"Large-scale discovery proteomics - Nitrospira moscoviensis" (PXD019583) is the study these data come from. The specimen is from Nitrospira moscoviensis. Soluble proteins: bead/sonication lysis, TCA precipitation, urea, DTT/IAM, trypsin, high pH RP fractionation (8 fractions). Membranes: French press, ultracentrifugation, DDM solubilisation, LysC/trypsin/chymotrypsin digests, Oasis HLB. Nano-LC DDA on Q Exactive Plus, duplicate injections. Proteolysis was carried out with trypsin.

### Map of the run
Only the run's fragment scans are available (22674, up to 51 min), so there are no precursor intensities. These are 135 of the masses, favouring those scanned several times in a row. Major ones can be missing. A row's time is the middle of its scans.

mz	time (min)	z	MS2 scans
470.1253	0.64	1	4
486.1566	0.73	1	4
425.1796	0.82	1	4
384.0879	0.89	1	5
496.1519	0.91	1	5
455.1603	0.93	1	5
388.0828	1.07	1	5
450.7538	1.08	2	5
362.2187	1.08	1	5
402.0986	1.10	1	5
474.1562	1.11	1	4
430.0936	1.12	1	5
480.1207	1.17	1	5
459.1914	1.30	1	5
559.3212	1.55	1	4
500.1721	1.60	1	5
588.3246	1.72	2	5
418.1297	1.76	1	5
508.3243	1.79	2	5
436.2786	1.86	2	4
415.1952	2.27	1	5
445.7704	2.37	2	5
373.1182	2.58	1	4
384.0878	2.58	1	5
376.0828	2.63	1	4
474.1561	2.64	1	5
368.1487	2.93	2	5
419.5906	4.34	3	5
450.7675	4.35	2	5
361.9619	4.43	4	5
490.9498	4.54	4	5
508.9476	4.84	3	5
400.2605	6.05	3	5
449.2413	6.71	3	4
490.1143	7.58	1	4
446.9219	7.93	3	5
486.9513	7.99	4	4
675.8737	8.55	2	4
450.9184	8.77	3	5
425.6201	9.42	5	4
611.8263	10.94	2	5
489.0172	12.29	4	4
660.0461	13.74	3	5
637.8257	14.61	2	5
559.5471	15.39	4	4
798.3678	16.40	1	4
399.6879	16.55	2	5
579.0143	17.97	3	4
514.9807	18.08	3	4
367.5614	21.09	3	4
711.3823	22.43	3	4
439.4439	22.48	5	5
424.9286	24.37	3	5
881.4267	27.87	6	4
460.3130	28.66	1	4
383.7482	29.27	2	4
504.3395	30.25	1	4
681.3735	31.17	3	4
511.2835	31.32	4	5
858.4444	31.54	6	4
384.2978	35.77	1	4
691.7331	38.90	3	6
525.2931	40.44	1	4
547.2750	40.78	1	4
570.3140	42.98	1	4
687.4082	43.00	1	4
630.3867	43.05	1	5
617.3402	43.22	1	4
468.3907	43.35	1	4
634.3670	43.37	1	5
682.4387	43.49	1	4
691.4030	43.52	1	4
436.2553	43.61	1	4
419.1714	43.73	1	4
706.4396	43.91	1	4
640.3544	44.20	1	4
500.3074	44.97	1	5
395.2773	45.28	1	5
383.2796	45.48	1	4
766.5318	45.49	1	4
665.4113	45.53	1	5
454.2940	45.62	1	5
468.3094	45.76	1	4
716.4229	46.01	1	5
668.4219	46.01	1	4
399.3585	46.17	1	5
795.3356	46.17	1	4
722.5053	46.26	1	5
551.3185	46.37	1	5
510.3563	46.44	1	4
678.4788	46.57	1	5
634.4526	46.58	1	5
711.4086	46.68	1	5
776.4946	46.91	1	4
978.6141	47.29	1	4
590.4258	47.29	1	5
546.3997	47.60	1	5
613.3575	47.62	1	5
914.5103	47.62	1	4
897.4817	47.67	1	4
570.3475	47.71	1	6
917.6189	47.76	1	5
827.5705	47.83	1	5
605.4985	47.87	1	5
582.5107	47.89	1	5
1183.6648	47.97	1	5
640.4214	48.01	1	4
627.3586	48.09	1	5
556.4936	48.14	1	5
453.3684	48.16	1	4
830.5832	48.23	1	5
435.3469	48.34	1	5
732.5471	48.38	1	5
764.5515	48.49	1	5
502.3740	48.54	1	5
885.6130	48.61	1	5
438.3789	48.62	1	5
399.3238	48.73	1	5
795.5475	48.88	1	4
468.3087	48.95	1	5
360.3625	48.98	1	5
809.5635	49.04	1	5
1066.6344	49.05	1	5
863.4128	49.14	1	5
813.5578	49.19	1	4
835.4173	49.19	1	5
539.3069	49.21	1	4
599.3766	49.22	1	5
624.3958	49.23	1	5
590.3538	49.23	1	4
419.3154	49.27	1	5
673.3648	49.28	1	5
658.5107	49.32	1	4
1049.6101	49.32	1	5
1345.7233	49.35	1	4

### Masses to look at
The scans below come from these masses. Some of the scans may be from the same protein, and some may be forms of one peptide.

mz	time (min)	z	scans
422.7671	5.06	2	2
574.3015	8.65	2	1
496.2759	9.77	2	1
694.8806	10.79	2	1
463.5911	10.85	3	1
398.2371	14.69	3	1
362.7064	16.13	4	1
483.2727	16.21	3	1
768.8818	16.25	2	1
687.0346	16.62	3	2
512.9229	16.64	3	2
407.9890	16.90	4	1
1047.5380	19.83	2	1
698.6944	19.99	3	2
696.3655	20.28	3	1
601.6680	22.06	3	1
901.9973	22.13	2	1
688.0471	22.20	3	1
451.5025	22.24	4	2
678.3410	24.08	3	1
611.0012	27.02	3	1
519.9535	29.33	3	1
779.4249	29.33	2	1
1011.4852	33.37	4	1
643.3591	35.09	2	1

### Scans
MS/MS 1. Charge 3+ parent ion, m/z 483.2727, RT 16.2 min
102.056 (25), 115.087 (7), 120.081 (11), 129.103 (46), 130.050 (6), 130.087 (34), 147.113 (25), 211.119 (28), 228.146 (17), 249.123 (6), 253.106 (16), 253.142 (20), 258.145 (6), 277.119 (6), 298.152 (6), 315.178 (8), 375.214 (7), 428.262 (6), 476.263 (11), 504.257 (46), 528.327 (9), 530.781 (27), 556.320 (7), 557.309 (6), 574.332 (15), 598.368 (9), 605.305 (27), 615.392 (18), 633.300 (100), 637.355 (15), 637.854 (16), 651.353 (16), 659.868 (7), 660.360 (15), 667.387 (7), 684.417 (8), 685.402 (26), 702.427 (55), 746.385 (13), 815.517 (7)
Best match: ARFEELSARLQK 99%
Protein: Putative Tol-Pal system protein YbgF (NITMOv2_3693, A0A0K2GGJ8)
Peak labels: 102.056 -> imm. E; 120.081 -> imm. F; 129.103 -> y1-H2O; 130.087 -> y1-NH3; 147.113 -> y1; 211.119 -> b2-NH3; 228.146 -> b2; 249.123 -> int FE-CO; 258.145 -> y2-NH3; 277.119 -> int FE; 315.178 -> int SAR; 375.214 -> b3; 428.262 -> int LSAR; 476.263 -> a4; 504.257 -> b4; 530.781 -> b9²⁺; 598.368 -> y5-NH3; 605.305 -> a5; 615.392 -> y5; 633.300 -> b5; 651.353 -> b11²⁺; 684.417 -> y6-H2O; 685.402 -> y6-NH3; 702.427 -> y6; 746.385 -> b6; 815.517 -> y7

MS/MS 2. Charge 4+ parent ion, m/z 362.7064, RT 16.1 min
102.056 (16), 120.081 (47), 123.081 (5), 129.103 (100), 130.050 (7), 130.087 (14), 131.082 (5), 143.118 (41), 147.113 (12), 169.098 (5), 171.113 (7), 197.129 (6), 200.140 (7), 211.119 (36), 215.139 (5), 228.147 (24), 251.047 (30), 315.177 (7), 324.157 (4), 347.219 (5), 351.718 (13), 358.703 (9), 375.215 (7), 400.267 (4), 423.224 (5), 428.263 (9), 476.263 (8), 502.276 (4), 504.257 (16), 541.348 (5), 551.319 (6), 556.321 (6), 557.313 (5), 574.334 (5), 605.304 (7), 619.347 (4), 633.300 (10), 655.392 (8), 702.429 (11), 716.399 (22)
Same neutral mass as scan 1, in a different charge state and at about the same time. The peaks in common include that scan's b2, b3, b4, b5, y1 and y6.
Best match: ARFEELSARLQK 99%
Protein: Putative Tol-Pal system protein YbgF (NITMOv2_3693, A0A0K2GGJ8)
Peak labels: 102.056 -> imm. E; 120.081 -> imm. F; 129.103 -> y1-H2O; 130.087 -> y1-NH3; 147.113 -> y1; 211.119 -> b2-NH3; 228.147 -> b2; 315.177 -> int SAR; 347.219 -> a3; 351.718 -> y6²⁺; 375.215 -> b3; 428.263 -> int LSAR; 476.263 -> a4; 504.257 -> b4; 605.304 -> a5; 633.300 -> b5; 702.429 -> y6

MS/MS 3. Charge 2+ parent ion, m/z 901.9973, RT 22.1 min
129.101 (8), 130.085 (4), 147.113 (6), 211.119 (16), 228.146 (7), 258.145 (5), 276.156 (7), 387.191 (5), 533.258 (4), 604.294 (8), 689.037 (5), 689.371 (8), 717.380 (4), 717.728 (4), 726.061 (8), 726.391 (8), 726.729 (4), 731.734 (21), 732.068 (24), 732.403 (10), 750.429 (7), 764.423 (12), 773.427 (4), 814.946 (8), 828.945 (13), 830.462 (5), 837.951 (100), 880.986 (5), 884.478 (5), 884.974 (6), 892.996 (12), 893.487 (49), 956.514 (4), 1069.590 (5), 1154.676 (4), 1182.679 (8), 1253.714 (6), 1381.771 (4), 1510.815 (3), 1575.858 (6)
Best match: ARSLNFQRLLAQEEK 99%
Protein: LysM domain-containing protein (NITMOv2_2298, A0A0K2GCW8)
Peak labels: 129.101 -> y1-H2O; 130.085 -> y1-NH3; 147.113 -> y1; 211.119 -> b2-NH3; 228.146 -> b2; 258.145 -> y2-H2O; 276.156 -> y2; 387.191 -> y3-H2O; 533.258 -> y4; 604.294 -> y5; 689.371 -> b6; 717.380 -> y6; 764.423 -> b13²⁺; 828.945 -> b14²⁺; 830.462 -> y7; 892.996 -> p-H2O²⁺; 893.487 -> p-NH3²⁺; 956.514 -> b8-NH3; 1069.590 -> b9-NH3; 1182.679 -> b10-NH3; 1253.714 -> b11-NH3; 1381.771 -> b12-NH3; 1510.815 -> b13-NH3; 1575.858 -> y13

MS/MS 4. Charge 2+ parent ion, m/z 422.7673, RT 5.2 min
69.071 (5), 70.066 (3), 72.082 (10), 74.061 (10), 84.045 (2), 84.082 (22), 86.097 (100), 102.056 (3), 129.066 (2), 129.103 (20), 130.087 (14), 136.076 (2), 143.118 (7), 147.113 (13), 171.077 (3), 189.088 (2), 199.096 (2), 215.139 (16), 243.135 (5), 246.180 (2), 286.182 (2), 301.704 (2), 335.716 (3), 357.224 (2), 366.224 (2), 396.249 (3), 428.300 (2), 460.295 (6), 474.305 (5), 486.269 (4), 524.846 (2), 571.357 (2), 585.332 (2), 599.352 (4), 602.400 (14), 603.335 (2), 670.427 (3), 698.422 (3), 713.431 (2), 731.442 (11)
Best match: IESRLVK 95%
Protein: Putative Tol-Pal system protein YbgF (NITMOv2_3693, A0A0K2GGJ8)
Peak labels: 72.082 -> imm. V; 84.045 -> imm. E-H2O; 84.082 -> imm. K-NH3; 86.097 -> imm. L/I; 102.056 -> imm. E; 129.103 -> y1-H2O; 130.087 -> y1-NH3; 147.113 -> y1; 215.139 -> a2; 243.135 -> b2; 246.180 -> y2; 301.704 -> y5²⁺; 357.224 -> y6-H2O²⁺; 366.224 -> y6²⁺; 486.269 -> b4; 571.357 -> a5; 599.352 -> b5; 602.400 -> y5; 670.427 -> a6; 698.422 -> b6; 713.431 -> y6-H2O; 731.442 -> y6

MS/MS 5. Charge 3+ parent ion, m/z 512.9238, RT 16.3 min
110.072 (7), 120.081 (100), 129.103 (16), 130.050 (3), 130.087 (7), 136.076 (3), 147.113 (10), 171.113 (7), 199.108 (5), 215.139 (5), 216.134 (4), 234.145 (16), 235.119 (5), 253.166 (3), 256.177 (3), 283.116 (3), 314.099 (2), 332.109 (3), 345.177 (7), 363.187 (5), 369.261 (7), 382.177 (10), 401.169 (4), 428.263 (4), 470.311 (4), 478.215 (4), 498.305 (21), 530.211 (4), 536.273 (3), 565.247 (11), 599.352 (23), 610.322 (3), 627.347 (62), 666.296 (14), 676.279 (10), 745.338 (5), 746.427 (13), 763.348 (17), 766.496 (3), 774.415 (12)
Best match: RVLEEFPTSDESK 99%
Protein: Putative Tol-Pal system protein YbgF (NITMOv2_3693, A0A0K2GGJ8)
Peak labels: 120.081 -> imm. F; 129.103 -> y1-H2O; 130.087 -> y1-NH3; 147.113 -> y1; 171.113 -> int PT-CO; 199.108 -> int PT; 216.134 -> y2-H2O; 234.145 -> y2; 256.177 -> b2; 314.099 -> int SDE-H2O; 332.109 -> int SDE; 345.177 -> y3-H2O; 363.187 -> y3; 369.261 -> b3; 382.177 -> y7²⁺; 401.169 -> int PTSD; 470.311 -> a4; 478.215 -> y4; 498.305 -> b4; 530.211 -> int PTSDE; 565.247 -> y5; 599.352 -> a5; 610.322 -> b5-NH3; 627.347 -> b5; 666.296 -> y6; 745.338 -> y7-H2O; 763.348 -> y7; 774.415 -> b6

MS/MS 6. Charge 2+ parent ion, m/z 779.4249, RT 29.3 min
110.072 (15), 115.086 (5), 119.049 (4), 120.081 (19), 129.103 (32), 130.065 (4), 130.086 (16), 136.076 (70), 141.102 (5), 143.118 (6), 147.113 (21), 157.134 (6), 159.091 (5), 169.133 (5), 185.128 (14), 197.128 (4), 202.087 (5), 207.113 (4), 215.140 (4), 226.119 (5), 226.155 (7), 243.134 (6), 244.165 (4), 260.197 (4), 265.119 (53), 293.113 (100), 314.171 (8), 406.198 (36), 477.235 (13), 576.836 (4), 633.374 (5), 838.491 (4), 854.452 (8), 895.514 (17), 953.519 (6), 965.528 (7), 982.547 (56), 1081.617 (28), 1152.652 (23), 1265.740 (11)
Best match: YELAVSGFQRFIK 99%
Protein: Putative Tol-Pal system protein YbgF (NITMOv2_3693, A0A0K2GGJ8)
Peak labels: 120.081 -> imm. F; 129.103 -> y1-H2O; 130.086 -> y1-NH3; 136.076 -> imm. Y; 147.113 -> y1; 157.134 -> int LA-CO; 185.128 -> int LA; 215.140 -> int EL-CO; 243.134 -> int EL; 260.197 -> y2; 265.119 -> a2; 293.113 -> b2; 314.171 -> int ELA; 406.198 -> b3; 477.235 -> b4; 576.836 -> y10²⁺; 633.374 -> y11²⁺; 838.491 -> y6; 895.514 -> y7; 965.528 -> y8-NH3; 982.547 -> y8; 1081.617 -> y9; 1152.652 -> y10; 1265.740 -> y11

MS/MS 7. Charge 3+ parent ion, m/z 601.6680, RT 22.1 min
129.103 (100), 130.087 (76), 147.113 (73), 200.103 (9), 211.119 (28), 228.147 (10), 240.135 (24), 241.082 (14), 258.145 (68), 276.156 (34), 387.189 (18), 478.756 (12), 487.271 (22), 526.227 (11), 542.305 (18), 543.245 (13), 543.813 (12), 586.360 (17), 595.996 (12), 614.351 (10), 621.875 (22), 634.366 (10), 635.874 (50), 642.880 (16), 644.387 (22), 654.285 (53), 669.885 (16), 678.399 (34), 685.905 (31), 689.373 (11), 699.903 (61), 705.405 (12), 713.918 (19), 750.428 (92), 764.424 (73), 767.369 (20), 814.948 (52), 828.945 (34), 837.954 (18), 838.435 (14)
Same neutral mass as scan 3, in a different charge state and at about the same time. Shared peaks include scan 3's b2, b6, b13²⁺, b14²⁺, y1 and y2.
Best match: ARSLNFQRLLAQEEK 99%
Protein: LysM domain-containing protein (NITMOv2_2298, A0A0K2GCW8)
Peak labels: 129.103 -> y1-H2O; 130.087 -> y1-NH3; 147.113 -> y1; 200.103 -> int AQ; 211.119 -> b2-NH3; 228.147 -> b2; 258.145 -> y2-H2O; 276.156 -> y2; 387.189 -> y3-H2O; 478.756 -> b8-NH3²⁺; 487.271 -> b8²⁺; 542.305 -> b5; 543.813 -> b9²⁺; 595.996 -> p-NH3³⁺; 635.874 -> b11²⁺; 689.373 -> b6; 699.903 -> b12²⁺; 764.424 -> b13²⁺; 828.945 -> b14²⁺

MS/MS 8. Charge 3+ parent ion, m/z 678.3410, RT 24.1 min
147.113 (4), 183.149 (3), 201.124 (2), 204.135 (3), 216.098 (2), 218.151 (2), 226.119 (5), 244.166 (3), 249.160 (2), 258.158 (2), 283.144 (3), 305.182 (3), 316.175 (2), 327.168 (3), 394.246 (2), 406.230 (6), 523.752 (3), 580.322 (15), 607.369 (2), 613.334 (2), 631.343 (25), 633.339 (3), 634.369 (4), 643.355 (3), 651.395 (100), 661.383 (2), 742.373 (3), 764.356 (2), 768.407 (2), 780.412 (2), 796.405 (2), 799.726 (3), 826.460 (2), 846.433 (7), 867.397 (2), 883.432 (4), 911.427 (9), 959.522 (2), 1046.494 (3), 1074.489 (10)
Best match: YDERVTFYLSQPQTSAK 99%
Protein: Lipoprotein (NITMOv2_1474, A0A0K2GAC5)
Peak labels: 147.113 -> y1; 201.124 -> y2-NH3; 218.151 -> y2; 305.182 -> y3; 316.175 -> y6²⁺; 327.168 -> int PQT; 406.230 -> y4; 613.334 -> y6-H2O; 631.343 -> y6; 742.373 -> y7-NH3; 764.356 -> b6; 846.433 -> y8; 883.432 -> a7; 911.427 -> b7; 959.522 -> y9; 1046.494 -> a8; 1074.489 -> b8

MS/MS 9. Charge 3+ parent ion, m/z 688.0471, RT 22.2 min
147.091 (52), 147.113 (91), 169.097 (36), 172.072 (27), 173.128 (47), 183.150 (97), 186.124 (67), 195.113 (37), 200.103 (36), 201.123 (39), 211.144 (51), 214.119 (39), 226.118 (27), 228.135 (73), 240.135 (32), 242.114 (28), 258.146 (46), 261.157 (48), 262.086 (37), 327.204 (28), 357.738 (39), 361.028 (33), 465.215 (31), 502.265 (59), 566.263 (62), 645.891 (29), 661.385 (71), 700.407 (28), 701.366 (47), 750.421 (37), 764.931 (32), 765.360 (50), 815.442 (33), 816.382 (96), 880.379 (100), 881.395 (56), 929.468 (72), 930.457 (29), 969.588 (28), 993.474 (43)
Best match: KFKQPILNVLDAQTGM[Oxidation]NK selected as M+1 90%
Protein: Putative monohem cytochrome c (NITMOv2_3641, A0A0K2GGE8)
Peak labels: 147.113 -> y1; 261.157 -> y2; 327.204 -> int LNV; 465.215 -> y4; 502.265 -> y5-CH4SO; 566.263 -> y5; 701.366 -> y7-CH4SO; 765.360 -> y7; 880.379 -> y8; 929.468 -> y9-CH4SO; 969.588 -> b8; 993.474 -> y9

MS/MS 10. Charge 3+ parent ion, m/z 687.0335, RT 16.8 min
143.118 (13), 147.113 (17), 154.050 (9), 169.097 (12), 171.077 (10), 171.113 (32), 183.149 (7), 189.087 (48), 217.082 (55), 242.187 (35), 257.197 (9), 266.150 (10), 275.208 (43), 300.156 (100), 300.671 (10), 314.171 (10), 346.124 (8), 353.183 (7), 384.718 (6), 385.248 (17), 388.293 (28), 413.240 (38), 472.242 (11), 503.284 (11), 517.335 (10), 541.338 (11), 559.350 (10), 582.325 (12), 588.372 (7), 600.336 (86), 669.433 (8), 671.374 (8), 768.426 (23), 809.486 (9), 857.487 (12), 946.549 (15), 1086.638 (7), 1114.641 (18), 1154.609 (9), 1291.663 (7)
Best match: SEEPIELRTVHPAPPASTK 90%
Protein: Putative monohem cytochrome c (NITMOv2_3641, A0A0K2GGE8)
Peak labels: 147.113 -> y1; 189.087 -> a2; 217.082 -> b2; 266.150 -> int PAP; 300.671 -> y6²⁺; 346.124 -> b3; 353.183 -> int PPAS; 384.718 -> y8²⁺; 503.284 -> y5; 582.325 -> y6-H2O; 600.336 -> y6; 671.374 -> y7; 768.426 -> y8; 857.487 -> y16²⁺; 1154.609 -> b10; 1291.663 -> b11

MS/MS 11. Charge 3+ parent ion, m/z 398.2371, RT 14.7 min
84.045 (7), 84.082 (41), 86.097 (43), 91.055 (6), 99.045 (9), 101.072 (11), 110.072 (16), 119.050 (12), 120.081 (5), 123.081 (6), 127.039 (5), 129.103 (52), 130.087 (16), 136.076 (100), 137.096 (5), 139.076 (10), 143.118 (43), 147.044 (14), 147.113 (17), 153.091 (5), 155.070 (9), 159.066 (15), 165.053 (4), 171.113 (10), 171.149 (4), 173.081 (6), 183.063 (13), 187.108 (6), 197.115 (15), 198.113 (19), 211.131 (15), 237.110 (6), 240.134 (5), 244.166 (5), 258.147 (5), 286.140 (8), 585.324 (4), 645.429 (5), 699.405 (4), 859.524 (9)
Best match: YGIDVEKLKK 90%
Protein: LysM domain-containing protein (NITMOv2_2298, A0A0K2GCW8)
Peak labels: 84.045 -> imm. E-H2O; 84.082 -> imm. K-NH3; 86.097 -> imm. L/I; 129.103 -> y1-H2O; 130.087 -> y1-NH3; 136.076 -> imm. Y; 147.113 -> y1; 286.140 -> int GID; 645.429 -> y5; 859.524 -> y7

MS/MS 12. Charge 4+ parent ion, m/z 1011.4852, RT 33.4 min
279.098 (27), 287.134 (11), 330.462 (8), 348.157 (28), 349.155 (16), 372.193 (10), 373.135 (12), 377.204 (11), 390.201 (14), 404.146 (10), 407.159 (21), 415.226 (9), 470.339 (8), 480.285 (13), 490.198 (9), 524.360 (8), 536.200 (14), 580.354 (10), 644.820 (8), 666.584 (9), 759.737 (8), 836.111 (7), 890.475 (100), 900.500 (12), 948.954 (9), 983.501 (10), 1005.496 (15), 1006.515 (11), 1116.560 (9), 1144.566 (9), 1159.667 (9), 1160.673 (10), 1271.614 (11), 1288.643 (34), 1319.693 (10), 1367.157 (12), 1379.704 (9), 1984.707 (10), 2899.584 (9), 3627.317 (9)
Best match: YDQEYTNANIVEQGMGRLM[Oxidation]KPNANPWDPNAQGYLK selected as M+1 30%; else YDQEYTNANIVEQGM[Oxidation]GRLMKPNANPWDPNAQGYLK selected as M+1 25%
Protein: Putative monohem cytochrome c (NITMOv2_3641, A0A0K2GGE8), if the peptide is right
Peak labels (top candidate): 279.098 -> b2; 287.134 -> int TNA; 373.135 -> int DQE; 407.159 -> b3; 480.285 -> y4; 536.200 -> b4; 644.820 -> y11²⁺; 890.475 -> y8; 1005.496 -> y9; 1271.614 -> y11-NH3; 1288.643 -> y11

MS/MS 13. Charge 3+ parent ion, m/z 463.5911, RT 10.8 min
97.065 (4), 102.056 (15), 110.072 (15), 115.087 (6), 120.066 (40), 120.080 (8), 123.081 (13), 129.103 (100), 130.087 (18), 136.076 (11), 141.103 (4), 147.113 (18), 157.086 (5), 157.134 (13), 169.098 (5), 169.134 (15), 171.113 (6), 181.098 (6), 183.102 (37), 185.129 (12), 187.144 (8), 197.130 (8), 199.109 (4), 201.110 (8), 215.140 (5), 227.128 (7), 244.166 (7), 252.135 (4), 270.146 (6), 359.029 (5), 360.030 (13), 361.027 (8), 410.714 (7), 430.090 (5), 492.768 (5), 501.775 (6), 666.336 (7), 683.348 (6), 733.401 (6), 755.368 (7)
Best match: IKHADPAPTAAPVT 60%
Protein: Lipoprotein (NITMOv2_1474, A0A0K2GAC5), if the peptide is right
Peak labels: 102.056 -> y1-H2O; 110.072 -> imm. H; 120.066 -> y1; 492.768 -> b10-H2O²⁺; 501.775 -> b10²⁺; 733.401 -> b7

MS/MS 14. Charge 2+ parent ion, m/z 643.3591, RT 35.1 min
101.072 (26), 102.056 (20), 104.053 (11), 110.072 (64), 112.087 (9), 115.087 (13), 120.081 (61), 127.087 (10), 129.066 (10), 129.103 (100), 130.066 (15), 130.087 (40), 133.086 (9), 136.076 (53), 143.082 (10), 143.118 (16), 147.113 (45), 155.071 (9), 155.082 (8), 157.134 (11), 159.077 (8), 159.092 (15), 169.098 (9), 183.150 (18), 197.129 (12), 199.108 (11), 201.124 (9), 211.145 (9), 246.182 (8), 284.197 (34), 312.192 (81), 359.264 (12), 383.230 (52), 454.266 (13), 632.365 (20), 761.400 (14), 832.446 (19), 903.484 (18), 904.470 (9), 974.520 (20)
Best match: [Formyl]-LGLAAAETGDLVK 90%
Protein: Putative Tol-Pal system protein YbgF (NITMOv2_3693, A0A0K2GGJ8)
Peak labels: 102.056 -> imm. E; 115.087 -> int AA-CO; 129.103 -> y1-H2O; 130.087 -> y1-NH3; 143.082 -> int AA; 147.113 -> y1; 159.077 -> int TG; 199.108 -> b2; 246.182 -> y2; 284.197 -> a3; 312.192 -> b3; 359.264 -> y3; 383.230 -> b4; 454.266 -> b5; 632.365 -> y6; 761.400 -> y7; 832.446 -> y8; 903.484 -> y9; 974.520 -> y10

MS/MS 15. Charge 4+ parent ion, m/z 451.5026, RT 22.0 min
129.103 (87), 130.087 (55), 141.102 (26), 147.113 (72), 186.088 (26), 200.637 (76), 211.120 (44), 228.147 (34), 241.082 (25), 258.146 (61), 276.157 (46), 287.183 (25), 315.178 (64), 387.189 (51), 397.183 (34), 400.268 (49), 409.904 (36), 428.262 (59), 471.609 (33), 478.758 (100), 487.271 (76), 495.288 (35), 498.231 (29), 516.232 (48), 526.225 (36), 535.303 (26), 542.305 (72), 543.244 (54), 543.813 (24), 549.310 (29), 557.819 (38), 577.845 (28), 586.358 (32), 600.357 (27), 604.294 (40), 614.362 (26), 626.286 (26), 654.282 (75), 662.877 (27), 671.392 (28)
Same neutral mass as scan 7, at another charge and at about the same time. Recurring here: that scan's b2, b5, b8²⁺, b9²⁺, y1 and y2.
Best match: ARSLNFQRLLAQEEK 99%
Protein: LysM domain-containing protein (NITMOv2_2298, A0A0K2GCW8)
Peak labels: 129.103 -> y1-H2O; 130.087 -> y1-NH3; 147.113 -> y1; 211.120 -> b2-NH3; 228.147 -> b2; 258.146 -> y2-H2O; 276.157 -> y2; 287.183 -> a3; 315.178 -> b3; 387.189 -> y3-H2O; 400.268 -> a4; 428.262 -> b4; 478.758 -> b8-NH3²⁺; 487.271 -> b8²⁺; 516.232 -> y4-NH3; 535.303 -> b9-NH3²⁺; 542.305 -> b5; 543.813 -> b9²⁺; 557.819 -> y9²⁺; 600.357 -> b10²⁺; 604.294 -> y5

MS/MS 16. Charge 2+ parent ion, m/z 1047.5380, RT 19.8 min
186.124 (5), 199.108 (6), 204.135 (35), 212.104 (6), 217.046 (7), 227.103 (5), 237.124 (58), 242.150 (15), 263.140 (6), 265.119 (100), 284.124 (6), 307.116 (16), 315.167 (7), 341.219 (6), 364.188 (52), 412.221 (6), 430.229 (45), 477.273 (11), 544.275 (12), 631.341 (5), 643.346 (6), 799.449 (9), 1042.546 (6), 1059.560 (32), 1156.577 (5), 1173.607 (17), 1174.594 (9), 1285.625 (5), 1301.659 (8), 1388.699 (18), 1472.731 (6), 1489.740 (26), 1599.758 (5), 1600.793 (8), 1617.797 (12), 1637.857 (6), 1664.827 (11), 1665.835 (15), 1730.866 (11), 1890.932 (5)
Best match: TYVLQTSQNPYRVNPEGK 99%
Protein: Putative monohem cytochrome c (NITMOv2_3641, A0A0K2GGE8)
Peak labels: 186.124 -> y2-H2O; 199.108 -> int PE-CO; 204.135 -> y2; 212.104 -> int NP; 227.103 -> int PE; 237.124 -> a2; 242.150 -> int LQ; 263.140 -> int YV; 265.119 -> b2; 284.124 -> int PEG; 315.167 -> y3-H2O; 341.219 -> int VLQ; 364.188 -> b3; 412.221 -> y4-H2O; 430.229 -> y4; 477.273 -> b4; 544.275 -> y5; 643.346 -> y6; 799.449 -> y7; 1042.546 -> y9-NH3; 1059.560 -> y9; 1156.577 -> y10-NH3; 1173.607 -> y10; 1301.659 -> y11; 1388.699 -> y12; 1472.731 -> y13-NH3; 1489.740 -> y13; 1600.793 -> y14-NH3; 1617.797 -> y14; 1664.827 -> b14; 1665.835 -> b14 M+1; 1730.866 -> y15; 1890.932 -> b16

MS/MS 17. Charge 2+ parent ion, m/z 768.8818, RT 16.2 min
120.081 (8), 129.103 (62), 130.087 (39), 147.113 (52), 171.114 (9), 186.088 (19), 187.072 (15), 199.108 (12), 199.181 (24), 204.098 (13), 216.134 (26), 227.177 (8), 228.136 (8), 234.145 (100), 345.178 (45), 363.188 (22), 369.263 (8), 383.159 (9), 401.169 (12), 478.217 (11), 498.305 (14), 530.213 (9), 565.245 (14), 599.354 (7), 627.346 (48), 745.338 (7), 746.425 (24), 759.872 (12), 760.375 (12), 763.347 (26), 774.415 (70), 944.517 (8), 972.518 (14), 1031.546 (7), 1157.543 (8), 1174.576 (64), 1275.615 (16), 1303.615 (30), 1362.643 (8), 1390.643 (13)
Same neutral mass as scan 5, in a different charge state and at about the same time. The peaks in common include that scan's b5, b6, y1, y2, y3, y4, y5 and y7.
Best match: RVLEEFPTSDESK 99%
Protein: Putative Tol-Pal system protein YbgF (NITMOv2_3693, A0A0K2GGJ8)
Peak labels: 120.081 -> imm. F; 129.103 -> y1-H2O; 130.087 -> y1-NH3; 147.113 -> y1; 171.114 -> int PT-CO; 199.108 -> int PT; 216.134 -> y2-H2O; 234.145 -> y2; 345.178 -> y3-H2O; 363.188 -> y3; 369.263 -> b3; 401.169 -> int PTSD; 478.217 -> y4; 498.305 -> b4; 530.213 -> int PTSDE; 565.245 -> y5; 599.354 -> a5; 627.346 -> b5; 745.338 -> y7-H2O; 746.425 -> a6; 759.872 -> p-H2O²⁺; 760.375 -> p-NH3²⁺; 763.347 -> y7; 774.415 -> b6; 944.517 -> a8; 972.518 -> b8; 1157.543 -> b10-NH3; 1174.576 -> b10; 1303.615 -> b11; 1362.643 -> y12-H2O; 1390.643 -> b12

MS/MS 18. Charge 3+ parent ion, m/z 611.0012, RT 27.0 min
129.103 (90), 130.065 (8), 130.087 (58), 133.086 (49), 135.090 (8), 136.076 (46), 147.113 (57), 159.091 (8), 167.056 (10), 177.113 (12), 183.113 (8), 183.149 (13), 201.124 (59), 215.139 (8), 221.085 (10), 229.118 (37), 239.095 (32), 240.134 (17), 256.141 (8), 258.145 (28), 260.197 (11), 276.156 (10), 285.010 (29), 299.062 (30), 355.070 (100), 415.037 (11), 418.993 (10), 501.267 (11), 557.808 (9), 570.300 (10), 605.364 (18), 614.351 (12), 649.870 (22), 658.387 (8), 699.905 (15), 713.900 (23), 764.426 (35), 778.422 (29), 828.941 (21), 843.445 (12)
Relative to scan 7, the neutral mass is about 28.00 Da heavier. Recurring here: that scan's y1 and y2. Shifted by that mass, divided by the ion's charge: that scan's b2 to 256.141, b5 to 570.300, b8²⁺ to 501.267, b9²⁺ to 557.808, b11²⁺ to 649.870.
Best match: [Formyl]-ARSLNFQRLLAQEEK 65%
Protein: LysM domain-containing protein (NITMOv2_2298, A0A0K2GCW8), if the peptide is right
Peak labels: 129.103 -> y1-H2O; 130.087 -> y1-NH3; 147.113 -> y1; 256.141 -> b2; 258.145 -> y2-H2O; 276.156 -> y2; 501.267 -> b8²⁺; 557.808 -> b9²⁺; 570.300 -> b5; 614.351 -> b10²⁺; 649.870 -> b11²⁺; 713.900 -> b12²⁺; 778.422 -> b13²⁺

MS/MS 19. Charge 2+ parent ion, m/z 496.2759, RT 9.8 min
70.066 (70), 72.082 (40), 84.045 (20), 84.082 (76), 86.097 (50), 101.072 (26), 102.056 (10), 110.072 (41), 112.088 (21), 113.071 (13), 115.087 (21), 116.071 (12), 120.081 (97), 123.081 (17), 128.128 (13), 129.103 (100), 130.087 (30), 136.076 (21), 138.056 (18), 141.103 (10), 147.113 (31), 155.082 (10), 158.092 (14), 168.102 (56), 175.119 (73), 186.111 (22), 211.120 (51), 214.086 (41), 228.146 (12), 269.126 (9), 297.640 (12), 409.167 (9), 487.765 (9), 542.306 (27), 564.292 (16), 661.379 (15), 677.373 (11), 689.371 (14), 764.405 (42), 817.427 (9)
Compared with scan 3, the neutral mass is about 811.44 Da lighter. Shared peaks include scan 3's b2 and b6. Moved by the same mass: that scan's y13 to 764.405 (y6 here).
Best match: ARSLNFQR 99%
Protein: LysM domain-containing protein (NITMOv2_2298, A0A0K2GCW8)
Peak labels: 84.045 -> imm. Q-NH3; 86.097 -> imm. L/I; 101.072 -> imm. Q; 112.088 -> imm. R-NH3; 120.081 -> imm. F; 158.092 -> y1-NH3; 175.119 -> y1; 211.120 -> b2-NH3; 228.146 -> b2; 487.765 -> p-NH3²⁺; 542.306 -> b5; 564.292 -> y4; 661.379 -> a6; 677.373 -> y5; 689.371 -> b6; 764.405 -> y6; 817.427 -> b7

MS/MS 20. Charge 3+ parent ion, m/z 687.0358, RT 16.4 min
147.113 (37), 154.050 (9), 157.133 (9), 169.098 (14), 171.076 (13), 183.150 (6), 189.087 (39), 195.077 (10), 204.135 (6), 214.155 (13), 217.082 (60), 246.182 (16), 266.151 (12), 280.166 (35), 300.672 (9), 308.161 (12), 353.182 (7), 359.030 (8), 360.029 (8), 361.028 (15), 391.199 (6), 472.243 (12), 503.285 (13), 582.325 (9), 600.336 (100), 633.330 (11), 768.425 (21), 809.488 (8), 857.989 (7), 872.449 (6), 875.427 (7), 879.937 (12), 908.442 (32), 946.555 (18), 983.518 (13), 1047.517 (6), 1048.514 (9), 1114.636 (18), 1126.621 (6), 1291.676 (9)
Same precursor as scan 10 and at about the same time. Shared peaks include that scan's b2, b11, y1, y5, y6, y6²⁺ and y8.
Best match: SEEPIELRTVHPAPPASTK 90%
Protein: Putative monohem cytochrome c (NITMOv2_3641, A0A0K2GGE8)
Peak labels: 147.113 -> y1; 169.098 -> int PA; 189.087 -> a2; 217.082 -> b2; 266.151 -> int PAP; 300.672 -> y6²⁺; 353.182 -> int PPAS; 503.285 -> y5; 582.325 -> y6-H2O; 600.336 -> y6; 768.425 -> y8; 1291.676 -> b11

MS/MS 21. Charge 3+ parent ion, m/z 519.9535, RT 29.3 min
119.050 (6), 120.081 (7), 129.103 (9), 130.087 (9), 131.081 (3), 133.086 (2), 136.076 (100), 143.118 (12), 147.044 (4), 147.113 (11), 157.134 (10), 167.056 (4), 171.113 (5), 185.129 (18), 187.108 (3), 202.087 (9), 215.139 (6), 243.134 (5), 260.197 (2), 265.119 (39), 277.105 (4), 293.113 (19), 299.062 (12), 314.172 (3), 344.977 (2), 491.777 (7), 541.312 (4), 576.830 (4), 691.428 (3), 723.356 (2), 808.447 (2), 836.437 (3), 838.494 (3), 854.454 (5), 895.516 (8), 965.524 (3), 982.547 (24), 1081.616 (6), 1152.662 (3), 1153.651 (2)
Same neutral mass as scan 6, in a different charge state and at about the same time. Shared peaks include that scan's y1, y2, y6, y7, y8, y9, y10 and y10²⁺.
Best match: YELAVSGFQRFIK 99%
Protein: Putative Tol-Pal system protein YbgF (NITMOv2_3693, A0A0K2GGJ8)
Peak labels: 120.081 -> imm. F; 129.103 -> y1-H2O; 130.087 -> y1-NH3; 136.076 -> imm. Y; 143.118 -> int AV-CO; 147.113 -> y1; 157.134 -> int LA-CO; 171.113 -> int AV; 185.129 -> int LA; 187.108 -> int VS; 215.139 -> int EL-CO; 243.134 -> int EL; 260.197 -> y2; 265.119 -> a2; 293.113 -> b2; 314.172 -> int ELA; 491.777 -> y8²⁺; 541.312 -> y9²⁺; 576.830 -> y10²⁺; 691.428 -> y5; 838.494 -> y6; 895.516 -> y7; 965.524 -> y8-NH3; 982.547 -> y8; 1081.616 -> y9; 1152.662 -> y10

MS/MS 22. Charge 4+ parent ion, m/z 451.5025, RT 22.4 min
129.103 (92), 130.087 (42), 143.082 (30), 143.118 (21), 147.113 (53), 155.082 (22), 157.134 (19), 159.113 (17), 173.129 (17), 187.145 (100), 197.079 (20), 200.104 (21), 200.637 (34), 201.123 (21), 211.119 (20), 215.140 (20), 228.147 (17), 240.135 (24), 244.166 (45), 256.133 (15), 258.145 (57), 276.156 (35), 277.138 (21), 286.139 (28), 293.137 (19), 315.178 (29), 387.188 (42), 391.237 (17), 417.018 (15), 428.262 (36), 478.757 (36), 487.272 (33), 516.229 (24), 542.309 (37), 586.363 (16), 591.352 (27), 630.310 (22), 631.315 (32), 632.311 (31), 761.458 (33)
Same precursor as scan 15 and at about the same time. Shared peaks include that scan's b2, b3, b4, b5, b8²⁺, y1 and y2.
Best match: ARSLNFQRLLAQEEK 99%
Protein: LysM domain-containing protein (NITMOv2_2298, A0A0K2GCW8)
Peak labels: 129.103 -> y1-H2O; 130.087 -> y1-NH3; 147.113 -> y1; 211.119 -> b2-NH3; 228.147 -> b2; 258.145 -> y2-H2O; 276.156 -> y2; 315.178 -> b3; 387.188 -> y3-H2O; 428.262 -> b4; 478.757 -> b8-NH3²⁺; 487.272 -> b8²⁺; 516.229 -> y4-NH3; 542.309 -> b5; 591.352 -> b10-H2O²⁺

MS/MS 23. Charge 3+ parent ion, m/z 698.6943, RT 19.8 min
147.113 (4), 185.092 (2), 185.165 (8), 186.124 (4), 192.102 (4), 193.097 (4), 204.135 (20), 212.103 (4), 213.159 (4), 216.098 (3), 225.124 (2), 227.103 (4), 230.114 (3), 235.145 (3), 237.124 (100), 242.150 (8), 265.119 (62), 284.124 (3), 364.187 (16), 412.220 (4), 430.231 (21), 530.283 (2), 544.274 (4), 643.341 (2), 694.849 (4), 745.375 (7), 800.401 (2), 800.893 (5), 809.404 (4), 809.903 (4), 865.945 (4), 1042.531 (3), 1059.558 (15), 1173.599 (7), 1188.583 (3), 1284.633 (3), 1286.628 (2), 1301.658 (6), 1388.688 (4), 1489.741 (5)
Same neutral mass as scan 16, in a different charge state and at about the same time. The peaks in common include that scan's y4, y5, y6, y9, y10, y11, y12 and y13.
Best match: TYVLQTSQNPYRVNPEGK 99%
Protein: Putative monohem cytochrome c (NITMOv2_3641, A0A0K2GGE8)
Peak labels: 147.113 -> y1; 185.165 -> int VL-CO; 186.124 -> y2-H2O; 204.135 -> y2; 212.103 -> int NP; 213.159 -> int VL; 216.098 -> int SQ; 227.103 -> int PE; 230.114 -> int QT; 237.124 -> a2; 242.150 -> int LQ; 265.119 -> b2; 284.124 -> int PEG; 364.187 -> b3; 412.220 -> y4-H2O; 430.231 -> y4; 530.283 -> y9²⁺; 544.274 -> y5; 643.341 -> y6; 694.849 -> y12²⁺; 745.375 -> y13²⁺; 800.401 -> y14-H2O²⁺; 800.893 -> y14-NH3²⁺; 809.404 -> y14²⁺; 809.903 -> y14²⁺ M+1; 865.945 -> y15²⁺; 1042.531 -> y9-NH3; 1059.558 -> y9; 1173.599 -> y10; 1284.633 -> y11-NH3; 1301.658 -> y11; 1388.688 -> y12; 1489.741 -> y13

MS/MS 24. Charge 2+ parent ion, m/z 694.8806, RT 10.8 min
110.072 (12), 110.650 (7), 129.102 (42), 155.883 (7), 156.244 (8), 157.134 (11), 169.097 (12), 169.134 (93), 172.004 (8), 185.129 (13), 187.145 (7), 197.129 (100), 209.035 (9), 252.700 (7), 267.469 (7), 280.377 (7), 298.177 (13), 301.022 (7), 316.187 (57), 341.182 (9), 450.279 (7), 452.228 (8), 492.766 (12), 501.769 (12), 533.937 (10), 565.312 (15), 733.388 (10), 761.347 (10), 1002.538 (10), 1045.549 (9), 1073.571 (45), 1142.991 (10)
Best match: IKHADPAPTAAPVT 90%
Protein: Lipoprotein (NITMOv2_1474, A0A0K2GAC5)
Peak labels: 110.072 -> imm. H; 298.177 -> y3-H2O; 316.187 -> y3; 341.182 -> int APTA; 450.279 -> b4; 492.766 -> b10-H2O²⁺; 501.769 -> b10²⁺; 565.312 -> b5; 733.388 -> b7; 1002.538 -> b10; 1073.571 -> b11

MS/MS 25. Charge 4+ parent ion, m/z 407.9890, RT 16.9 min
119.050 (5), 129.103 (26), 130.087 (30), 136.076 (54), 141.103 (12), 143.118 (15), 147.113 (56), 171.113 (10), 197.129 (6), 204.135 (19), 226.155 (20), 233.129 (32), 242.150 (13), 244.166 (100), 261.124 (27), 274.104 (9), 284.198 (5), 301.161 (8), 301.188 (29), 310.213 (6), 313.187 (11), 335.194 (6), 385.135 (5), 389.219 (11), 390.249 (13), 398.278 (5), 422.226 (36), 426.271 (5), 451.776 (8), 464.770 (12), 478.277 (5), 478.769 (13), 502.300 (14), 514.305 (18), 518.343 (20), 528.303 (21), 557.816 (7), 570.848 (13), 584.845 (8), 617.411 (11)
Best match: LGLAAAETGDLVKSRK 99%
Protein: Putative Tol-Pal system protein YbgF (NITMOv2_3693, A0A0K2GGJ8)
Peak labels: 129.103 -> y1-H2O; 130.087 -> y1-NH3; 143.118 -> a2; 147.113 -> y1; 171.113 -> b2; 242.150 -> int GLA; 274.104 -> int TGD; 284.198 -> b3; 313.187 -> int GLAA; 390.249 -> y3; 398.278 -> a5; 426.271 -> b5; 451.776 -> y8²⁺; 502.300 -> y9²⁺; 518.343 -> y4; 557.816 -> y10-H2O²⁺; 617.411 -> y5

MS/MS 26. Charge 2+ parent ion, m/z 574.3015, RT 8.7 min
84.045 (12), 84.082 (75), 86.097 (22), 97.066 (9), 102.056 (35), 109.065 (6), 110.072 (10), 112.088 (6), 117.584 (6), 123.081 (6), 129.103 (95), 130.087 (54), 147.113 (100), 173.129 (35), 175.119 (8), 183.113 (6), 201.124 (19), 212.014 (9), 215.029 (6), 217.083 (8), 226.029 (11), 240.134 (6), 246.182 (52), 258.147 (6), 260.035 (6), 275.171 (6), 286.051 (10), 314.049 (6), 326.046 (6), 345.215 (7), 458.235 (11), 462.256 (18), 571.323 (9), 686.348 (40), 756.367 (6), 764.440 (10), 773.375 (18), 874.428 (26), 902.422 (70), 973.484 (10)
Best match: RTAELDSEVK 95%
Protein: LysM domain-containing protein (NITMOv2_2298, A0A0K2GCW8)
Peak labels: 84.045 -> imm. E-H2O; 84.082 -> imm. K-NH3; 86.097 -> imm. L/I; 102.056 -> imm. E; 112.088 -> imm. R-NH3; 129.103 -> y1-H2O; 130.087 -> y1-NH3; 147.113 -> y1; 217.083 -> int SE; 246.182 -> y2; 458.235 -> b4; 462.256 -> y4; 571.323 -> b5; 686.348 -> b6; 773.375 -> b7; 874.428 -> a8; 902.422 -> b8; 973.484 -> y9-H2O

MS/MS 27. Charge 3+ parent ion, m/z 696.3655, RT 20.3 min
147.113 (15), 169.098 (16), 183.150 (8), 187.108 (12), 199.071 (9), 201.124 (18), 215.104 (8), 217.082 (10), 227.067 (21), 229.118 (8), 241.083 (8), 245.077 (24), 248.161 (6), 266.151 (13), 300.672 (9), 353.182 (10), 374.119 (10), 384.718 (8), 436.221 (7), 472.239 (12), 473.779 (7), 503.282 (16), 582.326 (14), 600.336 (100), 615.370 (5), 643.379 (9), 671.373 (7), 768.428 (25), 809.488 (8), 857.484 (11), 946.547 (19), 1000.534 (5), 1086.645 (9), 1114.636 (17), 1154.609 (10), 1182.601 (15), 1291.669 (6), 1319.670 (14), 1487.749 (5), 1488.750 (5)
Compared with scan 20, the neutral mass is about 27.99 Da heavier. Recurring here: scan 20's y1, y5, y6, y6²⁺ and y8. Moved by the same mass: scan 20's b2 to 245.077, b11 to 1319.670.
Best match: [Formyl]-SEEPIELRTVHPAPPASTK 85%
Protein: Putative monohem cytochrome c (NITMOv2_3641, A0A0K2GGE8)
Peak labels: 147.113 -> y1; 169.098 -> int PA; 201.124 -> int TV; 217.082 -> a2; 227.067 -> b2-H2O; 245.077 -> b2; 248.161 -> y2; 266.151 -> int PAP; 300.672 -> y6²⁺; 353.182 -> int PPAS; 374.119 -> b3; 384.718 -> y8²⁺; 503.282 -> y5; 582.326 -> y6-H2O; 600.336 -> y6; 671.373 -> y7; 768.428 -> y8; 857.484 -> y16²⁺; 1154.609 -> a10; 1182.601 -> b10; 1291.669 -> a11; 1319.670 -> b11; 1487.749 -> b13; 1488.750 -> b13 M+1

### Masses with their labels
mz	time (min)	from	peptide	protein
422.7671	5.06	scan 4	IESRLVK	Putative Tol-Pal system protein YbgF (A0A0K2GGJ8)
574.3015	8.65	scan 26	RTAELDSEVK	LysM domain-containing protein (A0A0K2GCW8)
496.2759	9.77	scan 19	ARSLNFQR	LysM domain-containing protein (A0A0K2GCW8)
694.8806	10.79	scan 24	IKHADPAPTAAPVT	Lipoprotein (A0A0K2GAC5)
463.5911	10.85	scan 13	IKHADPAPTAAPVT (uncertain)	Lipoprotein (A0A0K2GAC5), if the peptide is right
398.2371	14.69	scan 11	YGIDVEKLKK	LysM domain-containing protein (A0A0K2GCW8)
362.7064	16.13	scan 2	ARFEELSARLQK	Putative Tol-Pal system protein YbgF (A0A0K2GGJ8)
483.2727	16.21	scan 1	ARFEELSARLQK	Putative Tol-Pal system protein YbgF (A0A0K2GGJ8)
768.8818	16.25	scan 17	RVLEEFPTSDESK	Putative Tol-Pal system protein YbgF (A0A0K2GGJ8)
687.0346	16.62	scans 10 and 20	SEEPIELRTVHPAPPASTK	Putative monohem cytochrome c (A0A0K2GGE8)
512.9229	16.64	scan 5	RVLEEFPTSDESK	Putative Tol-Pal system protein YbgF (A0A0K2GGJ8)
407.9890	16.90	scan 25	LGLAAAETGDLVKSRK	Putative Tol-Pal system protein YbgF (A0A0K2GGJ8)
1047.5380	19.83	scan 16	TYVLQTSQNPYRVNPEGK	Putative monohem cytochrome c (A0A0K2GGE8)
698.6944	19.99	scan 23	TYVLQTSQNPYRVNPEGK	Putative monohem cytochrome c (A0A0K2GGE8)
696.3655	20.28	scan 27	[Formyl]-SEEPIELRTVHPAPPASTK	Putative monohem cytochrome c (A0A0K2GGE8)
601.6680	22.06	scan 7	ARSLNFQRLLAQEEK	LysM domain-containing protein (A0A0K2GCW8)
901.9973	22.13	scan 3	ARSLNFQRLLAQEEK	LysM domain-containing protein (A0A0K2GCW8)
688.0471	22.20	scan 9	KFKQPILNVLDAQTGM[Oxidation]NK selected as M+1	Putative monohem cytochrome c (A0A0K2GGE8)
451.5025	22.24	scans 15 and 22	ARSLNFQRLLAQEEK	LysM domain-containing protein (A0A0K2GCW8)
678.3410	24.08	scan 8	YDERVTFYLSQPQTSAK	Lipoprotein (A0A0K2GAC5)
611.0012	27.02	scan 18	[Formyl]-ARSLNFQRLLAQEEK (uncertain)	LysM domain-containing protein (A0A0K2GCW8), if the peptide is right
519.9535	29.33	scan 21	YELAVSGFQRFIK	Putative Tol-Pal system protein YbgF (A0A0K2GGJ8)
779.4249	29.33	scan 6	YELAVSGFQRFIK	Putative Tol-Pal system protein YbgF (A0A0K2GGJ8)
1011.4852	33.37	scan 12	YDQEYTNANIVEQGMGRLM[Oxidation]KPNANPWDPNAQGYLK selected as M+1 (only a guess)	Putative monohem cytochrome c (A0A0K2GGE8), if the peptide is right
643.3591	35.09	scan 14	[Formyl]-LGLAAAETGDLVK	Putative Tol-Pal system protein YbgF (A0A0K2GGJ8)

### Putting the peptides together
- Scans 1, 2, 4, 5, 6, 14, 17, 21 and 25: 6 peptides of Putative Tol-Pal system protein YbgF (NITMOv2_3693, A0A0K2GGJ8). These scans cover residues 75-93, 154-166, 218-233 and 237-249 of its 259 residues.
- Scans 3, 7, 11, 15, 19, 22 and 26: 4 peptides of LysM domain-containing protein (NITMOv2_2298, A0A0K2GCW8). These scans cover residues 44-68 and 189-198 of its 218 residues. Scan 18 may belong here too.
- Scans 8 and 24: 2 peptides of Lipoprotein (NITMOv2_1474, A0A0K2GAC5). These scans cover residues 120-136 and 221-234 of its 234 residues. Scan 13 may belong here too.
- Scans 9, 10, 16, 20, 23 and 27: 3 peptides of Putative monohem cytochrome c (NITMOv2_3641, A0A0K2GGE8). These scans cover residues 122-139, 165-183 and 188-205 of its 345 residues. Scan 12 may belong here too.